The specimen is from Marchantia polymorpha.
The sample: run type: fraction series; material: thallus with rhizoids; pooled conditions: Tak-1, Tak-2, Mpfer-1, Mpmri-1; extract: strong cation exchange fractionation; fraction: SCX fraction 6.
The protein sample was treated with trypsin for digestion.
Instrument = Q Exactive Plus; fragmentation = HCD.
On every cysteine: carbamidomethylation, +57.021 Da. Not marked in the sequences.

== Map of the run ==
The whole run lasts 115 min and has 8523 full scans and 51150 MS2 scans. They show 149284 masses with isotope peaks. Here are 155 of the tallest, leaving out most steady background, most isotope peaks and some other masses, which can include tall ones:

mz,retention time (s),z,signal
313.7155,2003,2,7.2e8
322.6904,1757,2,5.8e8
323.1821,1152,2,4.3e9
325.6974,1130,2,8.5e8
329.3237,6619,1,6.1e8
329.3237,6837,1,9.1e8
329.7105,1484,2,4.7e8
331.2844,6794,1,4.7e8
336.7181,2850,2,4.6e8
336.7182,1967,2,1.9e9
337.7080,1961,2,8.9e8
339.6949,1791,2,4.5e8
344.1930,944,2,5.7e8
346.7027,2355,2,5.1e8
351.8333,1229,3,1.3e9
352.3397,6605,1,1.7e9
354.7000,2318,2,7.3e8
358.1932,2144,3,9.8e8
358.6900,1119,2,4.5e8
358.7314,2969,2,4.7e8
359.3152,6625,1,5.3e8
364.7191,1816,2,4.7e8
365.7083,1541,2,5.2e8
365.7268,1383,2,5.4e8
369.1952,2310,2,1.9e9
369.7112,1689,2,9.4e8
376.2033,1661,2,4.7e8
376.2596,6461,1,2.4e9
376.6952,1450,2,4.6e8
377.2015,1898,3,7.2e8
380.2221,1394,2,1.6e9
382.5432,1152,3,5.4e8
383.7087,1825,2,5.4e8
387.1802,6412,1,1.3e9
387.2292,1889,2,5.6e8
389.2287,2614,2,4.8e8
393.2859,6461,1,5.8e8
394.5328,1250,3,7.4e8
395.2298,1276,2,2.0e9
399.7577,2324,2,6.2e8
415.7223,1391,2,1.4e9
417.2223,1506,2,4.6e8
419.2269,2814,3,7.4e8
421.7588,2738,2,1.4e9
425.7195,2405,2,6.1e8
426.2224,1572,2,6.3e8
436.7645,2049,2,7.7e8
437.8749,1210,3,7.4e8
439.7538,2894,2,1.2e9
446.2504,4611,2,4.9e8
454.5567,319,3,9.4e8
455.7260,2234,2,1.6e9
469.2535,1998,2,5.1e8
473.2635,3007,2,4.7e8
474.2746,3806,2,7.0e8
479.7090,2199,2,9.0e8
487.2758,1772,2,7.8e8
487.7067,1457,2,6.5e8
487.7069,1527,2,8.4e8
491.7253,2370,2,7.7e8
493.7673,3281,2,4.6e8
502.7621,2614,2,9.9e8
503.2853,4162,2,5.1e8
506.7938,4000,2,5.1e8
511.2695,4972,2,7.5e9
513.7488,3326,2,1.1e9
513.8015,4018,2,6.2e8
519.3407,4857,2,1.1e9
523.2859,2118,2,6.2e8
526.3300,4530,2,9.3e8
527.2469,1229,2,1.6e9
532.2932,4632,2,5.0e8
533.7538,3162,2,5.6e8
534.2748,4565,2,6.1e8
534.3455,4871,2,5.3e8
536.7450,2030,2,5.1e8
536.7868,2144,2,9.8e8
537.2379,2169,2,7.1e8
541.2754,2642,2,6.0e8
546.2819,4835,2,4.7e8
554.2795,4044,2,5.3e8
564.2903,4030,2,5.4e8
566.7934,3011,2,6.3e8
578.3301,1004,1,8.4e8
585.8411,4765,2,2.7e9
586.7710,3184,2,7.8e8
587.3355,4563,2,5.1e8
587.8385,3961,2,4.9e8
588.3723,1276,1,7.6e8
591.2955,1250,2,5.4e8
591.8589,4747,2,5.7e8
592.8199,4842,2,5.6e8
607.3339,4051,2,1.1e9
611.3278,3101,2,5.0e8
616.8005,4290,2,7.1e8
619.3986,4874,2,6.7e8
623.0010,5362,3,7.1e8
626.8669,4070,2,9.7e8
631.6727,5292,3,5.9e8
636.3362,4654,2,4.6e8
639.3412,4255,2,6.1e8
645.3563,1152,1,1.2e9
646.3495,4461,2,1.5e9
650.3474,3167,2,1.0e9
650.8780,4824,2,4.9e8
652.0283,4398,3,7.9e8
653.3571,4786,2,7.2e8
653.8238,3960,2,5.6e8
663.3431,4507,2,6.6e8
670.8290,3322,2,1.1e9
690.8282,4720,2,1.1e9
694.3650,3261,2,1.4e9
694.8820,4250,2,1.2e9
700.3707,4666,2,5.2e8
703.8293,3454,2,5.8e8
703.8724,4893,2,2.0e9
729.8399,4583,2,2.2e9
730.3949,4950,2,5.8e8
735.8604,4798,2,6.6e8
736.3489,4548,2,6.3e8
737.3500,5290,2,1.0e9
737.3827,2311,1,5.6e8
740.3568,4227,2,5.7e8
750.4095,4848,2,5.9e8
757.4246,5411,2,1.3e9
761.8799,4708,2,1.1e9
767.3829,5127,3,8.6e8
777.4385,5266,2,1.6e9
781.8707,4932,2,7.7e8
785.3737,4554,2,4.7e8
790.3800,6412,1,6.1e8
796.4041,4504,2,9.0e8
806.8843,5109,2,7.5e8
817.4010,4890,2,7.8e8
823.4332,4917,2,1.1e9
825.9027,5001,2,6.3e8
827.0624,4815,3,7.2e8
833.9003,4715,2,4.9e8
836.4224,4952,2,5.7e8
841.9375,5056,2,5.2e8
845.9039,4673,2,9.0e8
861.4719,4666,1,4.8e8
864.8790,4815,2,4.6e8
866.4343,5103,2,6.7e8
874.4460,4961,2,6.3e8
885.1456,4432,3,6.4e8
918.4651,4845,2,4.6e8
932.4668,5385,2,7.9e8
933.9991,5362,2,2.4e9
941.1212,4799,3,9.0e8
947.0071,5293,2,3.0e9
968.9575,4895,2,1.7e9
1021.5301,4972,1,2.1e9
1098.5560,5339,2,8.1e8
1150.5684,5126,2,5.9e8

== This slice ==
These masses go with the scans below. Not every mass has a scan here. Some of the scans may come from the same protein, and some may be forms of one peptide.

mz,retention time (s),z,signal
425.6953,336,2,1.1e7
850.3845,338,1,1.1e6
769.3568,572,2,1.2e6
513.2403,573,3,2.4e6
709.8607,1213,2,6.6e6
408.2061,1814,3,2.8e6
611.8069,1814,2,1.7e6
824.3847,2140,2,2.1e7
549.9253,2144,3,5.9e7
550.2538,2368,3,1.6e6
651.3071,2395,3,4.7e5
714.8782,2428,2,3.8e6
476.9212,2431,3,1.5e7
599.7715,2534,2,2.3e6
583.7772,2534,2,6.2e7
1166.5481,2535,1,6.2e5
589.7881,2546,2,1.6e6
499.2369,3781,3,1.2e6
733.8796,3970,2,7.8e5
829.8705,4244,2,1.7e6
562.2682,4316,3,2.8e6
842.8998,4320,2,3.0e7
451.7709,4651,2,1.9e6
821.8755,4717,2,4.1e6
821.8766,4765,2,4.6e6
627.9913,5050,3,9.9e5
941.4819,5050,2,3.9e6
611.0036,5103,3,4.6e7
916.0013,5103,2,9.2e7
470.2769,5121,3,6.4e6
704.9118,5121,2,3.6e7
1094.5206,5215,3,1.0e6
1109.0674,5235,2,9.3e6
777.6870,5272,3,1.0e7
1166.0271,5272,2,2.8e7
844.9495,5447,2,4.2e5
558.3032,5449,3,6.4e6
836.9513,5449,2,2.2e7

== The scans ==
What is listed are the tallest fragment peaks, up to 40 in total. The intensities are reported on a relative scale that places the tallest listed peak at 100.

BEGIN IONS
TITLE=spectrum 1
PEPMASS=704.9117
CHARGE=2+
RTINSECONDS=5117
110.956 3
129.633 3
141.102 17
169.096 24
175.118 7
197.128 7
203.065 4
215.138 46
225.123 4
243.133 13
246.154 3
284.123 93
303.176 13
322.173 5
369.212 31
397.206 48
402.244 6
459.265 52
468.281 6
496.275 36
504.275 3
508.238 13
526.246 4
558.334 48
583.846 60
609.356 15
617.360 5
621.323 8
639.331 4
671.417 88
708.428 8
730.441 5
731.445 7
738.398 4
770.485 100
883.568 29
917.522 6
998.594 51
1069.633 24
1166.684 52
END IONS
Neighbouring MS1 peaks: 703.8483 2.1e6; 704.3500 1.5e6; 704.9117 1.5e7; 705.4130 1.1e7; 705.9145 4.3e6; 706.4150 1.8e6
Fragment assignments: y1 = 175.118; y2 = 246.154; y3 = 303.176; y4 = 402.244; y5 = 459.265; y6 = 558.334; y7 = 671.417; y8 = 770.485; y9 = 883.568; y10 = 998.594; y11 = 1069.633; y12 = 1166.684; y12 2+ = 583.846; b2 = 243.133; b5 = 526.246; b6 = 639.331; b7 = 738.398; b2-H2O = 225.123; b3-H2O = 322.173; b5-H2O = 508.238; b6-H2O = 621.323; a2 = 215.138; int(PA-CO) = 141.102; int(PA) = 169.096; int(PAD) = 284.123; int(LPAD) = 397.206; int(PADIV) = 496.275; int(PADIVI) = 609.356
Candidate sequences:
* ELPADIVIVGVGAR (secure)
Source protein: monodehydroascorbate reductase (NADH) (AXG93_773s1090, A0A176W9S5)

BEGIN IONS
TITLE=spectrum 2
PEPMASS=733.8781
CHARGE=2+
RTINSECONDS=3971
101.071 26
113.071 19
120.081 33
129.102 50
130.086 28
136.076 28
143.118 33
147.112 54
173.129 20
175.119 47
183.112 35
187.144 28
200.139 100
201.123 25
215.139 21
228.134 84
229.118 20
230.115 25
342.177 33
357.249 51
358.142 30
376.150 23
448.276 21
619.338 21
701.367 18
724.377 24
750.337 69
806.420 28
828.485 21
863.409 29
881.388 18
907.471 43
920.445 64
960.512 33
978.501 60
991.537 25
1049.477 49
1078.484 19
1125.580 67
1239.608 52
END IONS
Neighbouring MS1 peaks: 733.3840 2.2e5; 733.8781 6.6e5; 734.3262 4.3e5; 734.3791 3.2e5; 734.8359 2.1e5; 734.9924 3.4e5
Fragment assignments: y1 = 147.112; y4 = 448.276; y7 = 806.420; y8 = 907.471; y9 = 978.501; y10 = 1125.580; y11 = 1239.608; b2 = 228.134; b3 = 342.177; y1-H2O = 129.102; y1-NH3 = 130.086; y9-H2O = 960.512; a2 = 200.139; int(SL-CO) = 173.129; int(SL-H2O) = 183.112; int(LT-CO) = 187.144; int(SL) = 201.123; int(LT) = 215.139; int(TQ) = 230.115; Q immonium = 101.071; F immonium = 120.081
Candidate sequences:
* NLNFATTQESLTK (secure)
Source protein: RRM domain-containing protein (AXG93_3825s1190, A0A176W8B6)

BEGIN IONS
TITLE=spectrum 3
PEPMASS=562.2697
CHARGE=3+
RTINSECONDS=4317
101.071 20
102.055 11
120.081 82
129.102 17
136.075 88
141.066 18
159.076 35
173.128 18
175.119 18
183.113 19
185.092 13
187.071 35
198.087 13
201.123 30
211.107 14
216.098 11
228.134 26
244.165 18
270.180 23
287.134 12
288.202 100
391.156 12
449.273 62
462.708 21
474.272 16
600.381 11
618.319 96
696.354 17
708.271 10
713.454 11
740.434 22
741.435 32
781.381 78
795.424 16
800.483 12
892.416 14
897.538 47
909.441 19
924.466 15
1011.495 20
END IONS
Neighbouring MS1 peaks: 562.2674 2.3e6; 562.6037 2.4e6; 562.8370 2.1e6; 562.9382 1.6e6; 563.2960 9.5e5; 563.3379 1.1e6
Fragment assignments: y1 = 175.119; y2 = 288.202; y6 = 618.319; y7 = 781.381; y8 = 909.441; b2 = 187.071; b4 = 391.156; y8-NH3 = 892.416; a2 = 159.076; int(GSA-H2O) = 198.087; int(GSA) = 216.098; int(GSAA) = 287.134; Q immonium = 101.071; E immonium = 102.055; F immonium = 120.081; Y immonium = 136.075
Candidate sequences:
* GEFGVGSAAQYGSADLR (secure)
Source protein: Thylakoid lumenal protein TL20.3, chloroplastic (MARPO_0083s0077, A0A2R6WJW6)

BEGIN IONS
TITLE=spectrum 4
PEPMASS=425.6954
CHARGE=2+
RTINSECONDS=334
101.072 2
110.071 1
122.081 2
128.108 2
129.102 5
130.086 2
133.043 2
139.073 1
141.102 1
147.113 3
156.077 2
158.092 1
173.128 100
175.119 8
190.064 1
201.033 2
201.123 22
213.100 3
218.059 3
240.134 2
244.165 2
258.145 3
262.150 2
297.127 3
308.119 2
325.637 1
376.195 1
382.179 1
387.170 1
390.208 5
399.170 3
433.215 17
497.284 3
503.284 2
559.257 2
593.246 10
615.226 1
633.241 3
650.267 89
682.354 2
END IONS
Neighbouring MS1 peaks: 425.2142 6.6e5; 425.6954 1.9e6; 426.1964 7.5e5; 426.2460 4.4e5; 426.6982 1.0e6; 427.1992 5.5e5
Fragment assignments: y1 = 175.119; y2 = 262.150; y3 = 376.195; y4 = 433.215; y5 = 593.246; y5 2+ = 297.127; y6 = 650.267; y6 2+ = 325.637; y7 2+ = 382.179; b2 = 201.123; b3 = 258.145; y1-NH3 = 158.092; y6-NH3 = 633.241; b3-H2O = 240.134; a2 = 173.128; int(GC-CO) = 190.064; int(GC) = 218.059; C(cam) immonium = 133.043
Candidate sequences:
* SLGCGNSR (secure)
Source protein: Thylakoid lumenal protein TL20.3, chloroplastic (MARPO_0083s0077, A0A2R6WJW6)

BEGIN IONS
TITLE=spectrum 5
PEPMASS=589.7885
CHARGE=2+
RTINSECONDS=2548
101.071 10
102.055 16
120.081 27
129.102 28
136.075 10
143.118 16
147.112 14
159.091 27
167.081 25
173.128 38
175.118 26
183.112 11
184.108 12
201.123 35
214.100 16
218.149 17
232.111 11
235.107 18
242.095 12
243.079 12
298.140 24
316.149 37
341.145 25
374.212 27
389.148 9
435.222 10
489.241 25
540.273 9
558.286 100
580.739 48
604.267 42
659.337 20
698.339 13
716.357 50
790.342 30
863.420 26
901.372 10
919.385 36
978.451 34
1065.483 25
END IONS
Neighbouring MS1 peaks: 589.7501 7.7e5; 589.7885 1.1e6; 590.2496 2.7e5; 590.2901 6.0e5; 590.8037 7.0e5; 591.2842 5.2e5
Fragment assignments: y1 = 147.112; y2 = 218.149; y6 = 558.286; y7 = 659.337; y8 = 716.357; y9 = 863.420; y10 = 978.451; y11 = 1065.483; b2 = 201.123; b3 = 316.149; y1-H2O = 129.102; y6-H2O = 540.273; y8-H2O = 698.339; b2-H2O = 183.112; b3-H2O = 298.140; a2 = 173.128; int(PGAD) = 341.145; F immonium = 120.081
Candidate sequences:
* LSDFGTPGADAK (secure)
Source protein: monodehydroascorbate reductase (NADH) (AXG93_773s1090, A0A176W9S5)
Likely also present: QMEWDDAQR [z=2] - y1 = 175.118; y3 = 374.212; b3 = 389.148; y4 = 489.241; y5 = 604.267; y6 = 790.342; y7 = 919.385

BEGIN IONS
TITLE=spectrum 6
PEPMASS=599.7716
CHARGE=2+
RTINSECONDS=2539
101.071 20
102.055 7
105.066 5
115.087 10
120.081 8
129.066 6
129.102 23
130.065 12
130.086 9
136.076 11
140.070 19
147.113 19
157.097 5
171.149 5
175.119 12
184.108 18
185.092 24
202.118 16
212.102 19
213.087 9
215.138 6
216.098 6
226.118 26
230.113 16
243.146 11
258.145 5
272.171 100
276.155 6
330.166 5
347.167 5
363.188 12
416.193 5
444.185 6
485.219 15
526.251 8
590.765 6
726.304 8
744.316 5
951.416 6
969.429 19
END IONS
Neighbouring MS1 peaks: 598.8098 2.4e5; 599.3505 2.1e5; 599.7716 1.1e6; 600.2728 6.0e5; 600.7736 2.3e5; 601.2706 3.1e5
Fragment assignments: y1 = 147.113; y2 = 276.155; y3 = 363.188; y4 = 526.251; y5 = 744.316; y7 = 969.429; y7 2+ = 485.219; b2 = 230.113; y1-H2O = 129.102; y1-NH3 = 130.086; y2-H2O = 258.145; y5-H2O = 726.304; y7-H2O = 951.416; b2-H2O = 212.102; b2-NH3 = 213.087; a1 = 101.071; a2 = 202.118; prec-H2O 2+ = 590.765; int(PQW(diox)) = 444.185; E immonium = 102.055; Y immonium = 136.076
Candidate sequences:
* QTPQW(diox)YSEK (probable)
Source protein: monodehydroascorbate reductase (NADH) (AXG93_773s1090, A0A176W9S5)

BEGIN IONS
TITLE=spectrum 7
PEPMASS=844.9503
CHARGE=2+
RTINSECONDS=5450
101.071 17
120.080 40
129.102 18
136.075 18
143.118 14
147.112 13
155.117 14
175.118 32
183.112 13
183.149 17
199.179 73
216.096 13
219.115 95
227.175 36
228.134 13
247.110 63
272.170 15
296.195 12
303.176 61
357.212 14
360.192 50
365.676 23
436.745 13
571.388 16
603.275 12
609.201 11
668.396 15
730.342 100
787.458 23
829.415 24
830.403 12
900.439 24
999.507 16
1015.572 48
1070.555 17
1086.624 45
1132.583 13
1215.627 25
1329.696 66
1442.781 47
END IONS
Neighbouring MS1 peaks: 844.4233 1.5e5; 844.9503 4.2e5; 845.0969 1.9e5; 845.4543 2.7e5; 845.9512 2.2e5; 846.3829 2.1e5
Fragment assignments: y1 = 175.118; y5 = 571.388; y7 = 787.458; y9 = 1015.572; y10 = 1086.624; y12 = 1329.696; y13 = 1442.781; b2 = 247.110; b3 = 360.192; b5 = 603.275; y6-H2O = 668.396; b2-CH4SO = 183.112; b3-CH4SO = 296.195; a2 = 219.115; int(LL-CO) = 199.179; int(LL) = 227.175; int(LN) = 228.134
Candidate sequences:
* M(ox)VLNEADLTDALLVR (secure)
Source protein: Thylakoid lumenal protein TL20.3, chloroplastic (MARPO_0083s0077, A0A2R6WJW6)

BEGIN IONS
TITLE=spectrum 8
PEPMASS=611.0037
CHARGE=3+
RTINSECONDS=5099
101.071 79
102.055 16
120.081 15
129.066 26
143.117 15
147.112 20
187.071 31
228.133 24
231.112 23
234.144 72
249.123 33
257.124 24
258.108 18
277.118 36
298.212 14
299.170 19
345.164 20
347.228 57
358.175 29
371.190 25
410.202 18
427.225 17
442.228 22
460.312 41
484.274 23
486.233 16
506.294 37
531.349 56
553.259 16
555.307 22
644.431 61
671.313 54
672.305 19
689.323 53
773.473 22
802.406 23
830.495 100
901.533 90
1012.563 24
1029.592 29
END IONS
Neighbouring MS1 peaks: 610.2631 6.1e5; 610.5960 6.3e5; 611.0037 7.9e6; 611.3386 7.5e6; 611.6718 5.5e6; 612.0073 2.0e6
Fragment assignments: y1 = 147.112; y2 = 234.144; y3 = 347.228; y4 = 460.312; y5 = 531.349; y6 = 644.431; y7 = 773.473; y8 = 830.495; y9 = 901.533; y10 = 1029.592; b2 = 277.118; b6 = 689.323; b7 = 802.406; y10-NH3 = 1012.563; y10-H2O 2+ = 506.294; b3-H2O = 358.175; b4-H2O = 486.233; b6-H2O = 671.313; a1 = 102.055; a2 = 249.123; int(AG) = 129.066; int(GE) = 187.071; int(VQ) = 228.133; int(QQ) = 257.124; int(AGE) = 258.108; int(LAI) = 298.212; int(QGL) = 299.170; int(AGEL) = 371.190; int(QQGL) = 427.225; Q immonium = 101.071; F immonium = 120.081
Candidate sequences:
* EFVQQGLQAGELAIISK (secure)
Source protein: monodehydroascorbate reductase (NADH) (AXG93_773s1090, A0A176W9S5)

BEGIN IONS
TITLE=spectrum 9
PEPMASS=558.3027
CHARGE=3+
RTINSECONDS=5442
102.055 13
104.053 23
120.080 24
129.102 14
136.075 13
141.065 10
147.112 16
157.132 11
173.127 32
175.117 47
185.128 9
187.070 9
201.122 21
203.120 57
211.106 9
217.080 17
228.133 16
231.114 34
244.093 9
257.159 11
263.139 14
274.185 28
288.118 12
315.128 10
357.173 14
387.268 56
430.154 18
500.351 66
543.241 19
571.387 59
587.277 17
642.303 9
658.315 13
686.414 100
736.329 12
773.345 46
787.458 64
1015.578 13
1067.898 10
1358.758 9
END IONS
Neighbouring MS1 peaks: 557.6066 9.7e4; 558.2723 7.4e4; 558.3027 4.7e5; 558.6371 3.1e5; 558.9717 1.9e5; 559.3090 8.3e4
Compared with scan 7, this peptide measures about 16.00 Da lighter. The peaks in common include that scan's y1, y5, y7 and y9. Moved by the same mass: that scan's b2 to 231.114, b5 to 587.277.
Fragment assignments: y1 = 175.117; y2 = 274.185; y3 = 387.268; y4 = 500.351; y5 = 571.387; y6 = 686.414; y7 = 787.458; y9 = 1015.578; b2 = 231.114; b5 = 587.277; b6 = 658.315; b7 = 773.345; y2-NH3 = 257.159; a2 = 203.120; int(AL-CO) = 157.132; int(AL) = 185.128; int(AD) = 187.070; int(TD) = 217.080; int(LN) = 228.133; int(NE) = 244.093; int(TDA) = 288.118; int(NEA) = 315.128; int(LNE) = 357.173; int(NEAD) = 430.154; E immonium = 102.055; M immonium = 104.053
Candidate sequences:
* MVLNEADLTDALLVR (secure)
Source protein: Thylakoid lumenal protein TL20.3, chloroplastic (MARPO_0083s0077, A0A2R6WJW6)

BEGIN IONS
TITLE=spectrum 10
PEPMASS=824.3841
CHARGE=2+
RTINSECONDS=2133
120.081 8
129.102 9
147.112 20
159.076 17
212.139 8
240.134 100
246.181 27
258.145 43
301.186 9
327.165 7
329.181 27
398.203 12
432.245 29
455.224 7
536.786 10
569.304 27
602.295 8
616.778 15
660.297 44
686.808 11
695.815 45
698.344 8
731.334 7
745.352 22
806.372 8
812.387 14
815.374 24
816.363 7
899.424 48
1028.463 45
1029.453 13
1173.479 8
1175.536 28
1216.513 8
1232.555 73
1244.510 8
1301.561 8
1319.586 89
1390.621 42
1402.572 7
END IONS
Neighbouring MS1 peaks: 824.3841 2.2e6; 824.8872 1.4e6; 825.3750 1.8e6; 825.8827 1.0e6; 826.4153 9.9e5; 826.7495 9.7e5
Fragment assignments: y1 = 147.112; y2 = 246.181; y4 = 432.245; y5 = 569.304; y6 = 698.344; y7 = 812.387; y8 = 899.424; y9 = 1028.463; y10 = 1175.536; y11 = 1232.555; y11 2+ = 616.778; y12 = 1319.586; y12 2+ = 660.297; y13 = 1390.621; y13 2+ = 695.815; y14 2+ = 745.352; b2 = 159.076; b3 = 258.145; b4 = 329.181; b12 = 1216.513; y1-H2O = 129.102; y13-H2O 2+ = 686.808; b3-H2O = 240.134; b5-H2O = 398.203; b6-H2O = 455.224; b7-H2O = 602.295; b8-H2O = 731.334; a4 = 301.186; prec-H2O 2+ = 815.374; F immonium = 120.081
Candidate sequences:
* GTVASGFESNEHGEVK (secure)
Source protein: monodehydroascorbate reductase (NADH) (AXG93_773s1090, A0A176W9S5)

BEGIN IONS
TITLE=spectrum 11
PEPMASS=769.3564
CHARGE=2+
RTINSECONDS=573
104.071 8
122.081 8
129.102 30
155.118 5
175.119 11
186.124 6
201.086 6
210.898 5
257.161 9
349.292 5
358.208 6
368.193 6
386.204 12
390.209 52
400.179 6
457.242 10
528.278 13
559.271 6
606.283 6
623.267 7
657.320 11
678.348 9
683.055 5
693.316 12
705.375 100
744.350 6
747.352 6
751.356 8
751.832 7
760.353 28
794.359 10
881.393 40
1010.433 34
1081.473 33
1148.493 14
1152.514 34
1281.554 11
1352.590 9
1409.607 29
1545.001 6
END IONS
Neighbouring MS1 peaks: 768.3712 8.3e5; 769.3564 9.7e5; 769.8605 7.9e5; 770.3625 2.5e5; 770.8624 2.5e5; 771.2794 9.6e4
Fragment assignments: y1 = 175.119; y4 = 390.209; y6 = 606.283; y7 = 693.316; y8 = 794.359; y9 = 881.393; y10 = 1010.433; y11 = 1081.473; y12 = 1152.514; y13 = 1281.554; y14 = 1352.590; y15 = 1409.607; b2 = 186.124; b3 = 257.161; b4 = 386.204; b5 = 457.242; b6 = 528.278; b7 = 657.320; b8 = 744.350; b4-H2O = 368.193; a4 = 358.208; prec-H2O 2+ = 760.353; int(AE) = 201.086
Candidate sequences:
* KGAEAAESTSTDGASR (secure)
Source protein: Uncharacterized protein (AXG93_3409s1020, A0A176VE53)

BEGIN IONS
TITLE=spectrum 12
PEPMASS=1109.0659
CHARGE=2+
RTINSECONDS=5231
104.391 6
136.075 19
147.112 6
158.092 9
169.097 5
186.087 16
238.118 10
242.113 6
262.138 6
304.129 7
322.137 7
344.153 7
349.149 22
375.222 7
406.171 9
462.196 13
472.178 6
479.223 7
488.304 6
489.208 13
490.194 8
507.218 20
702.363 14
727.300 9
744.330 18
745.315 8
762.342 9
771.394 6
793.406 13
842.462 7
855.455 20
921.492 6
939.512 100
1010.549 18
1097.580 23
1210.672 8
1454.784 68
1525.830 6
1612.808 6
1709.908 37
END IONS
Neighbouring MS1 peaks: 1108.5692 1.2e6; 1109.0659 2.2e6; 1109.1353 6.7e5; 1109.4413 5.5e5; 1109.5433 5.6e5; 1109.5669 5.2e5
Fragment assignments: y1 = 147.112; y2 = 262.138; y3 = 375.222; y4 = 488.304; y7 = 842.462; y8 = 939.512; y9 = 1010.549; y10 = 1097.580; y11 = 1210.672; y13 = 1454.784; y14 = 1525.830; y16 = 1709.908; y16 2+ = 855.455; b2 = 186.087; b3 = 349.149; b4 = 406.171; b5 = 507.218; b8 = 762.342; y8-H2O = 921.492; b5-H2O = 489.208; b5-NH3 = 490.194; b8-H2O = 744.330; b8-NH3 = 745.315; a2 = 158.092; a5 = 479.223; int(AP) = 169.097; int(YGT-H2O) = 304.129; int(YGT) = 322.137; Y immonium = 136.075
Candidate sequences:
* NAYGTPSAPFLSAPPEQLLDK via the M+1 peak (secure)
Source protein: Thylakoid lumenal protein TL20.3, chloroplastic (MARPO_0083s0077, A0A2R6WJW6)

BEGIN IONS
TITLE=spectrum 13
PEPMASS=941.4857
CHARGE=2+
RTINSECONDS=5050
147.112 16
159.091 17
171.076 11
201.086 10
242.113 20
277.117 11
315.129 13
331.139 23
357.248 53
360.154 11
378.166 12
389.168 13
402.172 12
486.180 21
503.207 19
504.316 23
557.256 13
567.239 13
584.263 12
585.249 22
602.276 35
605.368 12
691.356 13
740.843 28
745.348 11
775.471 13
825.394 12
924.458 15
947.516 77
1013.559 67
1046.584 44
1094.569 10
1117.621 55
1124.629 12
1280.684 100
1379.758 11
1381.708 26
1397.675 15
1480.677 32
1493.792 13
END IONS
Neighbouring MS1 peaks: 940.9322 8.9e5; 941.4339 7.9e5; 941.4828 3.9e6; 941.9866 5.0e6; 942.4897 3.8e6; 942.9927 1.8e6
Fragment assignments: y1 = 147.112; y3 = 357.248; y4 = 504.316; y5 = 605.368; y7 = 775.471; y9 = 947.516; y10 = 1046.584; y11 = 1117.621; y12 = 1280.684; y13 = 1379.758; y14 = 1493.792; b4 = 389.168; b5 = 503.207; b6 = 602.276; b2-H2O = 171.076; b3-H2O = 242.113; b5-NH3 = 486.180; b6-H2O = 584.263; b6-NH3 = 585.249; int(AE) = 201.086; int(AEN) = 315.129
Candidate sequences:
* TSAENVYAVGDVATFPLK (secure)
Source protein: monodehydroascorbate reductase (NADH) (AXG93_773s1090, A0A176W9S5)

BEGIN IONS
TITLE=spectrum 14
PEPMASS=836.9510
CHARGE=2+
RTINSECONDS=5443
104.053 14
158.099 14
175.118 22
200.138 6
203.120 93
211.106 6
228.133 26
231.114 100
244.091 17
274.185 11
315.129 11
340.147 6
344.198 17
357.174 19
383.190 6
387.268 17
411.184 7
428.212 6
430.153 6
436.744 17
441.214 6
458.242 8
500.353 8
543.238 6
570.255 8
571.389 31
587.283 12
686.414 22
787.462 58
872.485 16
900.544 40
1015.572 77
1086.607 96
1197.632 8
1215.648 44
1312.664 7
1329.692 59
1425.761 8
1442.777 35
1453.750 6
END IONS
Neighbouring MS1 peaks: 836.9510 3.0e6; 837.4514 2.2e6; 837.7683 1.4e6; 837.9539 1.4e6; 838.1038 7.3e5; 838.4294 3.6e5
The same neutral mass as scan 9, in a different charge state and at about the same time. The peaks in common include that scan's y1, y2, y3, y4, y5, y6, y7 and y9.
Fragment assignments: y1 = 175.118; y2 = 274.185; y3 = 387.268; y4 = 500.353; y5 = 571.389; y6 = 686.414; y7 = 787.462; y8 = 900.544; y9 = 1015.572; y10 = 1086.607; y11 = 1215.648; y12 = 1329.692; y13 = 1442.777; b2 = 231.114; b3 = 344.198; b4 = 458.242; b5 = 587.283; y11-H2O = 1197.632; y12-NH3 = 1312.664; y13-NH3 = 1425.761; b4-NH3 = 441.214; b5-NH3 = 570.255; a2 = 203.120; int(LN-CO) = 200.138; int(LN) = 228.133; int(NE) = 244.091; int(NEA) = 315.129; int(LNE) = 357.174; int(LNEA) = 428.212; int(NEAD) = 430.153; M immonium = 104.053
Candidate sequences:
* MVLNEADLTDALLVR (secure)
Source protein: Thylakoid lumenal protein TL20.3, chloroplastic (MARPO_0083s0077, A0A2R6WJW6)

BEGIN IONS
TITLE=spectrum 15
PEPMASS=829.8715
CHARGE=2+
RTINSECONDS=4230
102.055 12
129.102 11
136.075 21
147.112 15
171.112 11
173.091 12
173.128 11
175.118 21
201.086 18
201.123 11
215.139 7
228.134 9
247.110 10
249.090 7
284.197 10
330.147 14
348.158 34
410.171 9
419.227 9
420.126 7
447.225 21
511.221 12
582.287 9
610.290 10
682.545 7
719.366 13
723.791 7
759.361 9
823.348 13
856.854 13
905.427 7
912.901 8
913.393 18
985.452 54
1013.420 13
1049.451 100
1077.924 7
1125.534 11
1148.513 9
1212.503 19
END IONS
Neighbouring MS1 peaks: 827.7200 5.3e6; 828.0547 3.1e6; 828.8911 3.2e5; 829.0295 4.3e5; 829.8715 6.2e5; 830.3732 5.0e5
Fragment assignments: y1 = 175.118; y6 = 823.348; y8 = 1049.451; y9 = 1212.503; b2 = 201.123; b3 = 348.158; b4 = 447.225; b5 = 610.290; y6-CH4SO = 759.361; y8-CH4SO = 985.452; y9-CH4SO = 1148.513; b3-H2O = 330.147; a2 = 173.128; int(M(ox)V) = 247.110; int(TM(ox)) = 249.090; int(M(ox)VY) = 410.171; int(TM(ox)VY) = 511.221; E immonium = 102.055; Y immonium = 136.075
Candidate sequences:
* VTM(ox)VYPEPFCM(ox)PR (secure)
Source protein: monodehydroascorbate reductase (NADH) (AXG93_773s1090, A0A176W9S5)

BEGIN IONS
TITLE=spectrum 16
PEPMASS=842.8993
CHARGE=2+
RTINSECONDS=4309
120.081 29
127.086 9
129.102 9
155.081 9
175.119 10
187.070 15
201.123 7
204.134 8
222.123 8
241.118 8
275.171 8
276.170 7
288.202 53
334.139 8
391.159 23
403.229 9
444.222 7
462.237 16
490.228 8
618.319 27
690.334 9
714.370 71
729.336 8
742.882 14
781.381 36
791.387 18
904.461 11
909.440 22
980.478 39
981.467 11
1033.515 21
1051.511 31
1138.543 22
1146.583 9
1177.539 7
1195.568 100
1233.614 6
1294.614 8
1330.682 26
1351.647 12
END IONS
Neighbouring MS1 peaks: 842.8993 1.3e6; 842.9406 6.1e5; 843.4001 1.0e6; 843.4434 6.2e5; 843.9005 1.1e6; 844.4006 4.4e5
The same neutral mass as scan 3, in a different charge state and at about the same time. Recurring here: scan 3's b2, b4, y1, y2, y6, y7 and y8.
Fragment assignments: y1 = 175.119; y2 = 288.202; y3 = 403.229; y6 = 618.319; y7 = 781.381; y8 = 909.440; y9 = 980.478; y10 = 1051.511; y11 = 1138.543; y12 = 1195.568; y14 = 1351.647; b2 = 187.070; b3 = 334.139; b4 = 391.159; b5 = 490.228; F immonium = 120.081
Candidate sequences:
* GEFGVGSAAQYGSADLR (secure)
Source protein: Thylakoid lumenal protein TL20.3, chloroplastic (MARPO_0083s0077, A0A2R6WJW6)

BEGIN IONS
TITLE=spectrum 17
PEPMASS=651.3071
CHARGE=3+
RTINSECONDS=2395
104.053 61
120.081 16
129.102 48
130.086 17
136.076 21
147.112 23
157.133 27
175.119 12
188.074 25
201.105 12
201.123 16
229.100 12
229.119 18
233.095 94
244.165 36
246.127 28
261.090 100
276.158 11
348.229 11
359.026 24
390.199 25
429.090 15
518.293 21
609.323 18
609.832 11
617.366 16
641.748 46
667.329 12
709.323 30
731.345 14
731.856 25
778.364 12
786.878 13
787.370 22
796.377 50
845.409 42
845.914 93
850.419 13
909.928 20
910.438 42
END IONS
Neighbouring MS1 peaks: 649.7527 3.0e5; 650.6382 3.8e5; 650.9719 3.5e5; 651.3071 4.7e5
Fragment assignments: y1 = 147.112; y2 = 276.158; y3 = 390.199; y4 = 518.293; y5 = 617.366; y10 2+ = 609.323; y12 2+ = 731.345; y14 2+ = 845.409; y15 2+ = 909.928; b2 = 261.090; y1-H2O = 129.102; y1-NH3 = 130.086; y13-H2O 2+ = 786.878; y13-NH3 2+ = 787.370; a2 = 233.095; int(EV-CO) = 201.123; int(EV) = 229.119; M immonium = 104.053; y14 2+ isotope = 845.914; y15 2+ isotope = 910.438
Candidate sequences:
* MEVEEDEKDDIVKNEK via the M+2 peak (secure)
Source protein: RRM domain-containing protein (AXG93_3825s1190, A0A176W8B6)

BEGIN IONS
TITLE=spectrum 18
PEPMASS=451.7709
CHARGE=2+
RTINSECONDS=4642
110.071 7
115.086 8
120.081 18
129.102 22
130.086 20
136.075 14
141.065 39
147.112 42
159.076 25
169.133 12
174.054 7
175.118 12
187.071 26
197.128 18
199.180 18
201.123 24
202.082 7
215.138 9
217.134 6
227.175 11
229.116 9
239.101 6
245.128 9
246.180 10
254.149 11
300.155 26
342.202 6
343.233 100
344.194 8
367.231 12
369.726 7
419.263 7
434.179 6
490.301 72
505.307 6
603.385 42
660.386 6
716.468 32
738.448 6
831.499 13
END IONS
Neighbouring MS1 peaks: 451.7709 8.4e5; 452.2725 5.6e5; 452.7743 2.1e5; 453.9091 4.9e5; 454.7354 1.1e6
Fragment assignments: y1 = 147.112; y2 = 246.180; y3 = 343.233; y4 = 490.301; y5 = 603.385; y6 = 716.468; y7 = 831.499; b2 = 187.071; b3 = 300.155; y1-H2O = 129.102; y1-NH3 = 130.086; a2 = 159.076; int(PV-CO) = 169.133; int(PV) = 197.128; int(LL-CO) = 199.180; int(DL-CO) = 201.123; int(FP-CO) = 217.134; int(LL) = 227.175; int(DL) = 229.116; int(FP) = 245.128; int(DLL) = 342.202; int(FPV) = 344.194; F immonium = 120.081
Candidate sequences:
* ADLLFPVK (secure)
Source protein: PsbP C-terminal domain-containing protein (Mp_5g12920, A0AAF6BHS3)

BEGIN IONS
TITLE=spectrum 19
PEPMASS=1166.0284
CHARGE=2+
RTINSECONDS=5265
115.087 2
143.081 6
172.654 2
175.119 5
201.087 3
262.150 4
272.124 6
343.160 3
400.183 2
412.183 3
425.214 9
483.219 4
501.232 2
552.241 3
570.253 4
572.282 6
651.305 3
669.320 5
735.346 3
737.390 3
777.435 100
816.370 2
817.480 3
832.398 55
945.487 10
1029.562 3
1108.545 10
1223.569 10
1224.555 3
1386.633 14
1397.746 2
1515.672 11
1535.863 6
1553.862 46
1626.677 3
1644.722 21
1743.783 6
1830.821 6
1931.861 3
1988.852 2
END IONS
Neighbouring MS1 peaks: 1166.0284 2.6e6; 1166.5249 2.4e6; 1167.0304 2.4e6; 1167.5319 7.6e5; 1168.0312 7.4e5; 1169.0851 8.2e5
Fragment assignments: y1 = 175.119; y2 = 262.150; y3 = 425.214; y4 = 572.282; y5 = 735.346; y6 = 832.398; y7 = 945.487; y8 = 1108.545; y9 = 1223.569; y10 = 1386.633; y11 = 1515.672; y12 = 1644.722; y13 = 1743.783; y14 = 1830.821; y15 = 1931.861; b2 = 143.081; b3 = 272.124; b4 = 343.160; b5 = 400.183; b6 = 501.232; b9 = 816.370; b6-H2O = 483.219; b7-H2O = 570.253; b8-H2O = 669.320; a2 = 115.087; int(AE) = 201.087
Candidate sequences:
* AAEAGTSVEEYDYLPYFYSR (secure)
Source protein: monodehydroascorbate reductase (NADH) (AXG93_773s1090, A0A176W9S5)

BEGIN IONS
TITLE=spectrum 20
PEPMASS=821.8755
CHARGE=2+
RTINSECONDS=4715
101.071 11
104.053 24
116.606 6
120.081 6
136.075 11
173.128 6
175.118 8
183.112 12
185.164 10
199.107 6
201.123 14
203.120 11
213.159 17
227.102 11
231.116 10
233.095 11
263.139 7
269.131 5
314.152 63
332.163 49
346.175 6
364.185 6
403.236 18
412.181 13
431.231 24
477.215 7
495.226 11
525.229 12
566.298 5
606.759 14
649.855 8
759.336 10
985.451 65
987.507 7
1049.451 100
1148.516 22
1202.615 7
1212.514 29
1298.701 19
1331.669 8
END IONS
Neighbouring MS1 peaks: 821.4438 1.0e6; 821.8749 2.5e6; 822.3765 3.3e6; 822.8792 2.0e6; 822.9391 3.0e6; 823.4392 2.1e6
Compared with scan 15, the neutral mass is about 15.99 Da lighter. The peaks in common include that scan's b2, y1, y8 and y9. Moved by the same mass: that scan's b3 to 332.163, b4 to 431.231.
Fragment assignments: y1 = 175.118; y6 2+ = 412.181; y8 = 1049.451; y8 2+ = 525.229; y9 = 1212.514; y9 2+ = 606.759; b2 = 201.123; b3 = 332.163; b4 = 431.231; y8-CH4SO = 985.451; y9-CH4SO = 1148.516; b2-H2O = 183.112; b3-H2O = 314.152; a2 = 173.128; a4 = 403.236; int(PE-CO) = 199.107; int(MV-CO) = 203.120; int(PE) = 227.102; int(MV) = 231.116; int(TM) = 233.095; int(VY) = 263.139; int(TMVY) = 495.226; M immonium = 104.053; F immonium = 120.081; Y immonium = 136.075
Candidate sequences:
* VTMVYPEPFCM(ox)PR (secure)
Source protein: monodehydroascorbate reductase (NADH) (AXG93_773s1090, A0A176W9S5)

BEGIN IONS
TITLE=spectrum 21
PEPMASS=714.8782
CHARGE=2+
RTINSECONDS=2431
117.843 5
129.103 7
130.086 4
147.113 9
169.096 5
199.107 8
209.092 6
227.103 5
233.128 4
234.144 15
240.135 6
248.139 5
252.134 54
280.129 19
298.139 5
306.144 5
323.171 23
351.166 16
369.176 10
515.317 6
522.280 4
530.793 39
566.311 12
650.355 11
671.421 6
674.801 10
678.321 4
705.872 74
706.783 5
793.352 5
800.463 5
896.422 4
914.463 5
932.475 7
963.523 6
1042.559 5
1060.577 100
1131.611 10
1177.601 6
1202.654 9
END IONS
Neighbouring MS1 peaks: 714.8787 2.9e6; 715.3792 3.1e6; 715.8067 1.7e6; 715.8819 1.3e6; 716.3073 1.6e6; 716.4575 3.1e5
Fragment assignments: y1 = 147.113; y2 = 234.144; y5 = 515.317; y6 = 671.421; y7 = 800.463; y8 = 963.523; y9 = 1060.577; y9 2+ = 530.793; y10 = 1131.611; y10 2+ = 566.311; y11 = 1202.654; y12 2+ = 650.355; b2 = 227.103; b3 = 298.139; b4 = 369.176; y1-H2O = 129.103; y1-NH3 = 130.086; y9-H2O = 1042.559; y9-NH3 2+ = 522.280; b2-H2O = 209.092; b3-H2O = 280.129; b4-H2O = 351.166; b8-H2O = 896.422; b11-H2O = 1177.601; a2 = 199.107; prec-H2O 2+ = 705.872; int(PA) = 169.096; int(PAA) = 240.135
Candidate sequences:
* EPAAPYERPALSK (secure)
Source protein: monodehydroascorbate reductase (NADH) (AXG93_773s1090, A0A176W9S5)

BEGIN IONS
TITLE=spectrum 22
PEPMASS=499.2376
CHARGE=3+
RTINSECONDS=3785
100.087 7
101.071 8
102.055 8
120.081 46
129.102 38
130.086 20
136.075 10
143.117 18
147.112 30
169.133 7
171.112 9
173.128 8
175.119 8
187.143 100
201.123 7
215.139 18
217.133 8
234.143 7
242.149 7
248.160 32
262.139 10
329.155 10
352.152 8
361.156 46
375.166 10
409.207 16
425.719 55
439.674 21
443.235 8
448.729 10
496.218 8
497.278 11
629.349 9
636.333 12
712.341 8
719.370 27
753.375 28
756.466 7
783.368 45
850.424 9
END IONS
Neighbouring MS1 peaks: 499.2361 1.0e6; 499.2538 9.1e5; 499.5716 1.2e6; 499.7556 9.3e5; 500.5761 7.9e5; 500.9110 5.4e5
Fragment assignments: none made
Candidate sequences: unidentified

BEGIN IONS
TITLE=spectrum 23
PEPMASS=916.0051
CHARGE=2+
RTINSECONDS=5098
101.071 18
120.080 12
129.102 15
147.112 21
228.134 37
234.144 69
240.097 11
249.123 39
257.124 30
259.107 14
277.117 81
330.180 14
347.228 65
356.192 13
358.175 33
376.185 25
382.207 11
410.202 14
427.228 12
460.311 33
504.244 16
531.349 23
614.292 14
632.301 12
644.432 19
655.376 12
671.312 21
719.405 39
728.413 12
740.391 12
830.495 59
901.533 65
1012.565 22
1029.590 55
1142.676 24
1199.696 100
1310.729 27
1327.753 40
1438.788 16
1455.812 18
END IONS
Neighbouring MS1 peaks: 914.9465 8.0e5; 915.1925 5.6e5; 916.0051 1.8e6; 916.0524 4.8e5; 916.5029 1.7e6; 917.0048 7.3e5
Same neutral mass as scan 8, at another charge and at about the same time. The peaks in common include scan 8's y2, y3, y4, y5, y6, y8, y9 and y10.
Fragment assignments: y1 = 147.112; y2 = 234.144; y3 = 347.228; y4 = 460.311; y5 = 531.349; y6 = 644.432; y8 = 830.495; y9 = 901.533; y10 = 1029.590; y11 = 1142.676; y12 = 1199.696; y13 = 1327.753; y14 = 1455.812; y14 2+ = 728.413; b2 = 277.117; b3 = 376.185; b4 = 504.244; b5 = 632.301; y1-H2O = 129.102; y10-NH3 = 1012.565; y13-NH3 = 1310.729; y13-H2O 2+ = 655.376; y14-NH3 = 1438.788; y14-H2O 2+ = 719.405; b2-H2O = 259.107; b3-H2O = 358.175; b5-H2O = 614.292; b6-H2O = 671.312; a2 = 249.123; int(VQ) = 228.134; int(QQ) = 257.124; int(VQQ) = 356.192; int(QQGL) = 427.228; Q immonium = 101.071; F immonium = 120.080
Candidate sequences:
* EFVQQGLQAGELAIISK (secure)
Source protein: monodehydroascorbate reductase (NADH) (AXG93_773s1090, A0A176W9S5)

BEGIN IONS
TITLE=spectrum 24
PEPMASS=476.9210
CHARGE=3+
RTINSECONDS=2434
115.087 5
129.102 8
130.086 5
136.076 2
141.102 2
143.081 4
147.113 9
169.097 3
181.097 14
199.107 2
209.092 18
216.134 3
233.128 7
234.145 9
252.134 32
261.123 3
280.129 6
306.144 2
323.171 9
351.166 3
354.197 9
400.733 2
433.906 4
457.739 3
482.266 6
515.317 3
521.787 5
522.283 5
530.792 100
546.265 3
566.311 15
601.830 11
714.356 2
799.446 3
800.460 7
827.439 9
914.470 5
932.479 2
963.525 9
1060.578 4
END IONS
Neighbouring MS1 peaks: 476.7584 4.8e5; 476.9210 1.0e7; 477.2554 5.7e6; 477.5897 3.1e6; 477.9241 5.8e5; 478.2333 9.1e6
Same neutral mass as scan 21, at another charge and at about the same time. Shared peaks include scan 21's y1, y2, y5, y7, y8, y9, y9 2+ and y10 2+.
Fragment assignments: y1 = 147.113; y2 = 234.145; y5 = 515.317; y7 = 800.460; y7 2+ = 400.733; y8 = 963.525; y8 2+ = 482.266; y9 = 1060.578; y9 2+ = 530.792; y10 2+ = 566.311; y11 2+ = 601.830; y12 3+ = 433.906; y1-H2O = 129.102; y1-NH3 = 130.086; y2-H2O = 216.134; y9-H2O 2+ = 521.787; y9-NH3 2+ = 522.283; b2-H2O = 209.092; b3-H2O = 280.129; b4-H2O = 351.166; a2 = 199.107; int(AA-CO) = 115.087; int(PA-CO) = 141.102; int(AA) = 143.081; int(PA) = 169.097; int(PY-CO) = 233.128; int(PY) = 261.123; int(PYER) = 546.265; int(PYERPA) = 714.356; Y immonium = 136.076
Candidate sequences:
* EPAAPYERPALSK (secure)
Source protein: monodehydroascorbate reductase (NADH) (AXG93_773s1090, A0A176W9S5)

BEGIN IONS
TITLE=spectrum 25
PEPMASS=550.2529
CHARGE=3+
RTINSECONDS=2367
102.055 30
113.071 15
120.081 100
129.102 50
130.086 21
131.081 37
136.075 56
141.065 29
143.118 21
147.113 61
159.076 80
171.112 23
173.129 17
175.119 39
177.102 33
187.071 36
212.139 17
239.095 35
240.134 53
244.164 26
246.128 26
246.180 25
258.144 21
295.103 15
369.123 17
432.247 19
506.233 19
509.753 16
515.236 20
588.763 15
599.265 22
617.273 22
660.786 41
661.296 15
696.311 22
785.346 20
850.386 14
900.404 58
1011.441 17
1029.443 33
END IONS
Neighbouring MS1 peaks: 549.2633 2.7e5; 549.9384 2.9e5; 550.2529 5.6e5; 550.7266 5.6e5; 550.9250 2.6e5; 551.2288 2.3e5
Against scan 10, the neutral mass is about 0.98 Da heavier. Shared peaks include that scan's b2, b3, y1, y2 and y4. Shifted by that mass, divided by the ion's charge: scan 10's y8 to 900.404, y9 to 1029.443, y11 2+ to 617.273, y12 2+ to 660.786, y13 2+ to 696.311.
Fragment assignments: y1 = 147.113; y2 = 246.180; y4 = 432.247; y8 = 900.404; y9 = 1029.443; y9 2+ = 515.236; y10 2+ = 588.763; y11 2+ = 617.273; y12 2+ = 660.786; y13 2+ = 696.311; b2 = 159.076; b3 = 258.144; y1-H2O = 129.102; y1-NH3 = 130.086; y9-H2O = 1011.441; b2-H2O = 141.065; b3-H2O = 240.134; a2 = 131.081; int(VA-CO) = 143.118; int(VA) = 171.112; int(GE) = 187.071; E immonium = 102.055; F immonium = 120.081
Candidate sequences:
* GTVASGFESN(deam)EHGEVK (probable)
Source protein: monodehydroascorbate reductase (NADH) (AXG93_773s1090, A0A176W9S5)

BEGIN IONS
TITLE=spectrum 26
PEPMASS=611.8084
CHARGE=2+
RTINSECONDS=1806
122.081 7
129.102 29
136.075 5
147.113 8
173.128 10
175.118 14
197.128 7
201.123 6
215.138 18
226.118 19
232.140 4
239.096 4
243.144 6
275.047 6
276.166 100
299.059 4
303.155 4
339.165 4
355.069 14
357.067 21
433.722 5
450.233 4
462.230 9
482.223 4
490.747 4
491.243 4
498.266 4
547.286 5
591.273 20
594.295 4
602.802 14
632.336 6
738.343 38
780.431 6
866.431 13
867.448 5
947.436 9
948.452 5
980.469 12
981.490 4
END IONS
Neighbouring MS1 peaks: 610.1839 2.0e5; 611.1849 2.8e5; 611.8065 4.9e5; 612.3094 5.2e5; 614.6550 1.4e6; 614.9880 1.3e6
Fragment assignments: y1 = 175.118; y2 = 276.166; y4 = 462.230; y5 = 591.273; y6 = 738.343; y7 = 866.431; y7 2+ = 433.722; y8 = 980.469; y8 2+ = 490.747; y9 2+ = 547.286; b5 = 632.336; b8 = 947.436; y8-NH3 2+ = 482.223; b3-H2O = 339.165; a2 = 215.138; prec-H2O 2+ = 602.802; int(NK) = 243.144
Candidate sequences:
* ELNKFEADTR (secure)
Source protein: Thylakoid lumenal protein TL20.3, chloroplastic (MARPO_0083s0077, A0A2R6WJW6)

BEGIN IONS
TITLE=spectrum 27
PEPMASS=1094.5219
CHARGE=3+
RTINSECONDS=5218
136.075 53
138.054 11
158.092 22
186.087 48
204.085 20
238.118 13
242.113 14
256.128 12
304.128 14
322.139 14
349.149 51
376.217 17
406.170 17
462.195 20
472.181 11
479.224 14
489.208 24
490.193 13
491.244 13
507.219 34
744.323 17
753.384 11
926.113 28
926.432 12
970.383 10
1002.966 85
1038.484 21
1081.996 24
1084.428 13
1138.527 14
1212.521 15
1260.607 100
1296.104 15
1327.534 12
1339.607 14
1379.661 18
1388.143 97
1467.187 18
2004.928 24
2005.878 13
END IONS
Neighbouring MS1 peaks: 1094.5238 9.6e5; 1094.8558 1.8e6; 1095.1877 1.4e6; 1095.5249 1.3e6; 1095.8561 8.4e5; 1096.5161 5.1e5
Fragment assignments: y4 = 376.217; y5 = 491.244; y9 = 970.383; y10 = 1084.428; y11 = 1212.521; y12 = 1327.534; y18 = 2004.928; y18 2+ = 1002.966; y19 2+ = 1038.484; y20 2+ = 1081.996; y21 2+ = 1138.527; y23 2+ = 1260.607; y24 2+ = 1296.104; y26 2+ = 1388.143; y28 2+ = 1467.187; b2 = 186.087; b3 = 349.149; b4 = 406.170; b5 = 507.219; y26-NH3 2+ = 1379.661; b5-H2O = 489.208; b5-NH3 = 490.193; b8-H2O = 744.323; a2 = 158.092; a5 = 479.224; int(GTP-H2O) = 238.118; int(GTP) = 256.128; int(YGT-H2O) = 304.128; int(YGT) = 322.139; Y immonium = 136.075
Candidate sequences:
* NAYGTPSAPFLSAPPEQLLDKNGFCDDATGK (secure)
Source protein: Thylakoid lumenal protein TL20.3, chloroplastic (MARPO_0083s0077, A0A2R6WJW6)

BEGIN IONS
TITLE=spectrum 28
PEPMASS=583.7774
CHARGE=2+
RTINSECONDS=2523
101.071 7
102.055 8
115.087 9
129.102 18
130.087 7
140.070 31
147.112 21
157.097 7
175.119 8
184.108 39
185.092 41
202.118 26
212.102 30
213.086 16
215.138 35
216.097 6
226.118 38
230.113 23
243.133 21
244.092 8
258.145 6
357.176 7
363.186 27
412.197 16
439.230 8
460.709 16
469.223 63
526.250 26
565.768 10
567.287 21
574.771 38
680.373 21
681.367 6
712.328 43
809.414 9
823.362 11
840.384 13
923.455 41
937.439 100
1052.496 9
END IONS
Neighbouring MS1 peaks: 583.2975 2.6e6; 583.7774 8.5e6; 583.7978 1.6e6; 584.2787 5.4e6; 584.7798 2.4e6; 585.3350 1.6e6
Compared with scan 6, the neutral mass is about 31.99 Da lighter. Recurring here: scan 6's b2, y1, y3 and y4. Moved by the same mass, divided by the ion's charge: that scan's y5 to 712.328, y7 to 937.439, y7 2+ to 469.223.
Fragment assignments: y1 = 147.112; y3 = 363.186; y4 = 526.250; y5 = 712.328; y6 = 840.384; y7 = 937.439; y7 2+ = 469.223; b2 = 230.113; y1-H2O = 129.102; y1-NH3 = 130.087; y2-H2O = 258.145; y6-NH3 = 823.362; y7-NH3 2+ = 460.709; b2-H2O = 212.102; b2-NH3 = 213.086; a1 = 101.071; a2 = 202.118; prec-H2O 2+ = 574.771; int(PQ) = 226.118; int(PQW) = 412.197; E immonium = 102.055
Candidate sequences:
* QTPQWYSEK (secure)
Source protein: monodehydroascorbate reductase (NADH) (AXG93_773s1090, A0A176W9S5)

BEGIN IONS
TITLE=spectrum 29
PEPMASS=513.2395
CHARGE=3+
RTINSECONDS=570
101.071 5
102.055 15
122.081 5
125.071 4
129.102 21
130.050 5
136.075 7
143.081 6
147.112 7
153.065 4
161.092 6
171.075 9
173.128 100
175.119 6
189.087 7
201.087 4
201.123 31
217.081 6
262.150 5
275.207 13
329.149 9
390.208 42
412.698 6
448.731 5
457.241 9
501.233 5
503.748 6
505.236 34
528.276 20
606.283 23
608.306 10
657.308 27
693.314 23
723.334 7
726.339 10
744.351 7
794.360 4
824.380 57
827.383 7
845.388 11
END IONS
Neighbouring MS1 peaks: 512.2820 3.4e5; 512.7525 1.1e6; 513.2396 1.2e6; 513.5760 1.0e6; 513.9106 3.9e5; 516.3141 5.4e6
Same neutral mass as scan 11, in a different charge state and at about the same time. The peaks in common include scan 11's b5, b6, b8, y1, y4, y6, y7 and y8.
Fragment assignments: y1 = 175.119; y2 = 262.150; y4 = 390.208; y5 = 505.236; y6 = 606.283; y7 = 693.314; y8 = 794.360; b5 = 457.241; b6 = 528.276; b8 = 744.351; b9 = 845.388; b8-H2O = 726.339; b9-H2O = 827.383; E immonium = 102.055
Candidate sequences:
* KGAEAAESTSTDGASR (secure)
Source protein: Uncharacterized protein (AXG93_3409s1020, A0A176VE53)

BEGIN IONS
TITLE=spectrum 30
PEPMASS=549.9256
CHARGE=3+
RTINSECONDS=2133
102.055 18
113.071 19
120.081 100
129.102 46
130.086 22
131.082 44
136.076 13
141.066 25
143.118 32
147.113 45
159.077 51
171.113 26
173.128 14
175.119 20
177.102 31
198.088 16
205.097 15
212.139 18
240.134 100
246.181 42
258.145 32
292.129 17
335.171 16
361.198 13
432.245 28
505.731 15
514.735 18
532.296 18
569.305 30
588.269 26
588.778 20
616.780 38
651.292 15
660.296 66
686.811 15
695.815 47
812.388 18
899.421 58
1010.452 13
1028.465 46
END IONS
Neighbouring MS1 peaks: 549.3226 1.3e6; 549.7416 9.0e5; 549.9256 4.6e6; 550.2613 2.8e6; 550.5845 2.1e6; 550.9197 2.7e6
Same neutral mass as scan 10, in a different charge state and at about the same time. Recurring here: scan 10's y4, y5, y7, y8, y9, y11 2+, y12 2+ and y13 2+.
Fragment assignments: y1 = 147.113; y2 = 246.181; y4 = 432.245; y5 = 569.305; y7 = 812.388; y8 = 899.421; y9 = 1028.465; y9 2+ = 514.735; y10 2+ = 588.269; y11 2+ = 616.780; y12 2+ = 660.296; y13 2+ = 695.815; b2 = 159.077; b3 = 258.145; y1-H2O = 129.102; y1-NH3 = 130.086; y9-H2O = 1010.452; y9-H2O 2+ = 505.731; y12-H2O 2+ = 651.292; y13-H2O 2+ = 686.811; b2-H2O = 141.066; b3-H2O = 240.134; a2 = 131.082; int(VA-CO) = 143.118; int(VA) = 171.113; int(GF-CO) = 177.102; int(GF) = 205.097; int(SGF) = 292.129; E immonium = 102.055; F immonium = 120.081
Candidate sequences:
* GTVASGFESNEHGEVK (secure)
Source protein: monodehydroascorbate reductase (NADH) (AXG93_773s1090, A0A176W9S5)

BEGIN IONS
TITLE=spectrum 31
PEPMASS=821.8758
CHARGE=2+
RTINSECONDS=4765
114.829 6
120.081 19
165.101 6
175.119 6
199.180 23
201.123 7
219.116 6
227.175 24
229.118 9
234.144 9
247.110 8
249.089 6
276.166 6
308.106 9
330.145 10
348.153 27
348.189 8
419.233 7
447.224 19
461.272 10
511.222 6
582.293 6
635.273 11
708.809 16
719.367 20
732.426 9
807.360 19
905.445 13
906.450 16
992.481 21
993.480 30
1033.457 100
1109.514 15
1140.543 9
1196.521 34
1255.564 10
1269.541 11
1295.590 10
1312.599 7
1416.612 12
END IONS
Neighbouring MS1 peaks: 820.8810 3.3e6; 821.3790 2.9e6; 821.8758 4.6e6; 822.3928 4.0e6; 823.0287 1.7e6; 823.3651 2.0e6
Relative to scan 15, the neutral mass is about 15.99 Da lighter. Shared peaks include scan 15's b2, b3, b4 and y1. Moved by the same mass: that scan's y6 to 807.360, y8 to 1033.457, y9 to 1196.521.
Fragment assignments: y1 = 175.119; y6 = 807.360; y8 = 1033.457; y9 = 1196.521; y10 = 1295.590; b2 = 201.123; b3 = 348.153; b4 = 447.224; b3-H2O = 330.145; a4 = 419.233; int(M(ox)V-CO) = 219.116; int(M(ox)V) = 247.110; int(TM(ox)) = 249.089; int(FC) = 308.106; int(TM(ox)VY) = 511.222; F immonium = 120.081
Candidate sequences:
* VTM(ox)VYPEPFCMPR (secure)
Source protein: monodehydroascorbate reductase (NADH) (AXG93_773s1090, A0A176W9S5)
Likely also present: ILFCDM(ox)DGTLLNSK [z=2] - b2 = 227.175; y2 = 234.144; y3 = 348.189; y4 = 461.272; y7 = 732.426; y10 = 1109.514; y11 = 1269.541; y12 = 1416.612

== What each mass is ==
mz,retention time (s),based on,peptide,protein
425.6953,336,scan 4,SLGCGNSR,"Thylakoid lumenal protein TL20.3, chloroplastic (A0A2R6WJW6)"
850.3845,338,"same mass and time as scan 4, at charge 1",SLGCGNSR,"Thylakoid lumenal protein TL20.3, chloroplastic (A0A2R6WJW6)"
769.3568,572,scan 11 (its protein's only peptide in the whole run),KGAEAAESTSTDGASR,Uncharacterized protein (A0A176VE53) (rests on one peptide)
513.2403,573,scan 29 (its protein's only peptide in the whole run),KGAEAAESTSTDGASR,Uncharacterized protein (A0A176VE53) (rests on one peptide)
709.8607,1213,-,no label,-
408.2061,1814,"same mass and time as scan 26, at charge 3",ELNKFEADTR,"Thylakoid lumenal protein TL20.3, chloroplastic (A0A2R6WJW6)"
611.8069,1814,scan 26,ELNKFEADTR,"Thylakoid lumenal protein TL20.3, chloroplastic (A0A2R6WJW6)"
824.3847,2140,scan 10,GTVASGFESNEHGEVK,monodehydroascorbate reductase (NADH) (A0A176W9S5)
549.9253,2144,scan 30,GTVASGFESNEHGEVK,monodehydroascorbate reductase (NADH) (A0A176W9S5)
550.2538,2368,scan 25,GTVASGFESN(deam)EHGEVK,monodehydroascorbate reductase (NADH) (A0A176W9S5)
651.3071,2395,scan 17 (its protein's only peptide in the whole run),MEVEEDEKDDIVKNEK via the M+2 peak,RRM domain-containing protein (A0A176W8B6) (rests on one peptide)
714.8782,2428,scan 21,EPAAPYERPALSK,monodehydroascorbate reductase (NADH) (A0A176W9S5)
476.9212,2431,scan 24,EPAAPYERPALSK,monodehydroascorbate reductase (NADH) (A0A176W9S5)
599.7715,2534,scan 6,QTPQW(diox)YSEK,monodehydroascorbate reductase (NADH) (A0A176W9S5)
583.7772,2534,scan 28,QTPQWYSEK,monodehydroascorbate reductase (NADH) (A0A176W9S5)
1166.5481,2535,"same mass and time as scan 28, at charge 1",QTPQWYSEK,monodehydroascorbate reductase (NADH) (A0A176W9S5)
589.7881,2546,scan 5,LSDFGTPGADAK,monodehydroascorbate reductase (NADH) (A0A176W9S5)
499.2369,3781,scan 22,no label,-
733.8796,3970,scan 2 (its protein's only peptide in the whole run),NLNFATTQESLTK,RRM domain-containing protein (A0A176W8B6) (rests on one peptide)
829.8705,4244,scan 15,VTM(ox)VYPEPFCM(ox)PR,monodehydroascorbate reductase (NADH) (A0A176W9S5)
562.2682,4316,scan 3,GEFGVGSAAQYGSADLR,"Thylakoid lumenal protein TL20.3, chloroplastic (A0A2R6WJW6)"
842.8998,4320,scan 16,GEFGVGSAAQYGSADLR,"Thylakoid lumenal protein TL20.3, chloroplastic (A0A2R6WJW6)"
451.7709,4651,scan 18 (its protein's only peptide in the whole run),ADLLFPVK,PsbP C-terminal domain-containing protein (A0AAF6BHS3) (rests on one peptide)
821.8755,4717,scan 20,VTMVYPEPFCM(ox)PR,monodehydroascorbate reductase (NADH) (A0A176W9S5)
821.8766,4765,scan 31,VTM(ox)VYPEPFCMPR,monodehydroascorbate reductase (NADH) (A0A176W9S5)
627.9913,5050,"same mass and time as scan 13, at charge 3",TSAENVYAVGDVATFPLK,monodehydroascorbate reductase (NADH) (A0A176W9S5)
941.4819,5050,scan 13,TSAENVYAVGDVATFPLK,monodehydroascorbate reductase (NADH) (A0A176W9S5)
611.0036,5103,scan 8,EFVQQGLQAGELAIISK,monodehydroascorbate reductase (NADH) (A0A176W9S5)
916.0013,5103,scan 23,EFVQQGLQAGELAIISK,monodehydroascorbate reductase (NADH) (A0A176W9S5)
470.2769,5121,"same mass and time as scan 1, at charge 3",ELPADIVIVGVGAR,monodehydroascorbate reductase (NADH) (A0A176W9S5)
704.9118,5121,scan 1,ELPADIVIVGVGAR,monodehydroascorbate reductase (NADH) (A0A176W9S5)
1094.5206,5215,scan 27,NAYGTPSAPFLSAPPEQLLDKNGFCDDATGK,"Thylakoid lumenal protein TL20.3, chloroplastic (A0A2R6WJW6)"
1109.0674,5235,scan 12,NAYGTPSAPFLSAPPEQLLDK via the M+1 peak,"Thylakoid lumenal protein TL20.3, chloroplastic (A0A2R6WJW6)"
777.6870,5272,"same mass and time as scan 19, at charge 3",AAEAGTSVEEYDYLPYFYSR,monodehydroascorbate reductase (NADH) (A0A176W9S5)
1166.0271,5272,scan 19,AAEAGTSVEEYDYLPYFYSR,monodehydroascorbate reductase (NADH) (A0A176W9S5)
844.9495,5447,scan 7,M(ox)VLNEADLTDALLVR,"Thylakoid lumenal protein TL20.3, chloroplastic (A0A2R6WJW6)"
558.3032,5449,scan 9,MVLNEADLTDALLVR,"Thylakoid lumenal protein TL20.3, chloroplastic (A0A2R6WJW6)"
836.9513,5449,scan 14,MVLNEADLTDALLVR,"Thylakoid lumenal protein TL20.3, chloroplastic (A0A2R6WJW6)"

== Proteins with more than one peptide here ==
- Scans 1, 5, 6, 8, 10, 13, 15, 19, 20, 21, 23, 24, 25, 28, 30 and 31: 9 peptides of monodehydroascorbate reductase (NADH) (AXG93_773s1090, A0A176W9S5). These scans cover residues 23-52, 77-85, 129-140, 189-201, 225-240, 249-262, 287-304 and 331-350 of its 456 residues.
- Scans 2 and 17: 2 peptides of RRM domain-containing protein (AXG93_3825s1190, A0A176W8B6). These scans cover residues 228-243 and 668-680 of its 903 residues.
- Scans 3, 4, 7, 9, 12, 14, 16, 26 and 27: 6 peptides of Thylakoid lumenal protein TL20.3, chloroplastic (MARPO_0083s0077, A0A2R6WJW6). These scans cover residues 92-118, 175-189, 238-245 and 247-277 of its 284 residues.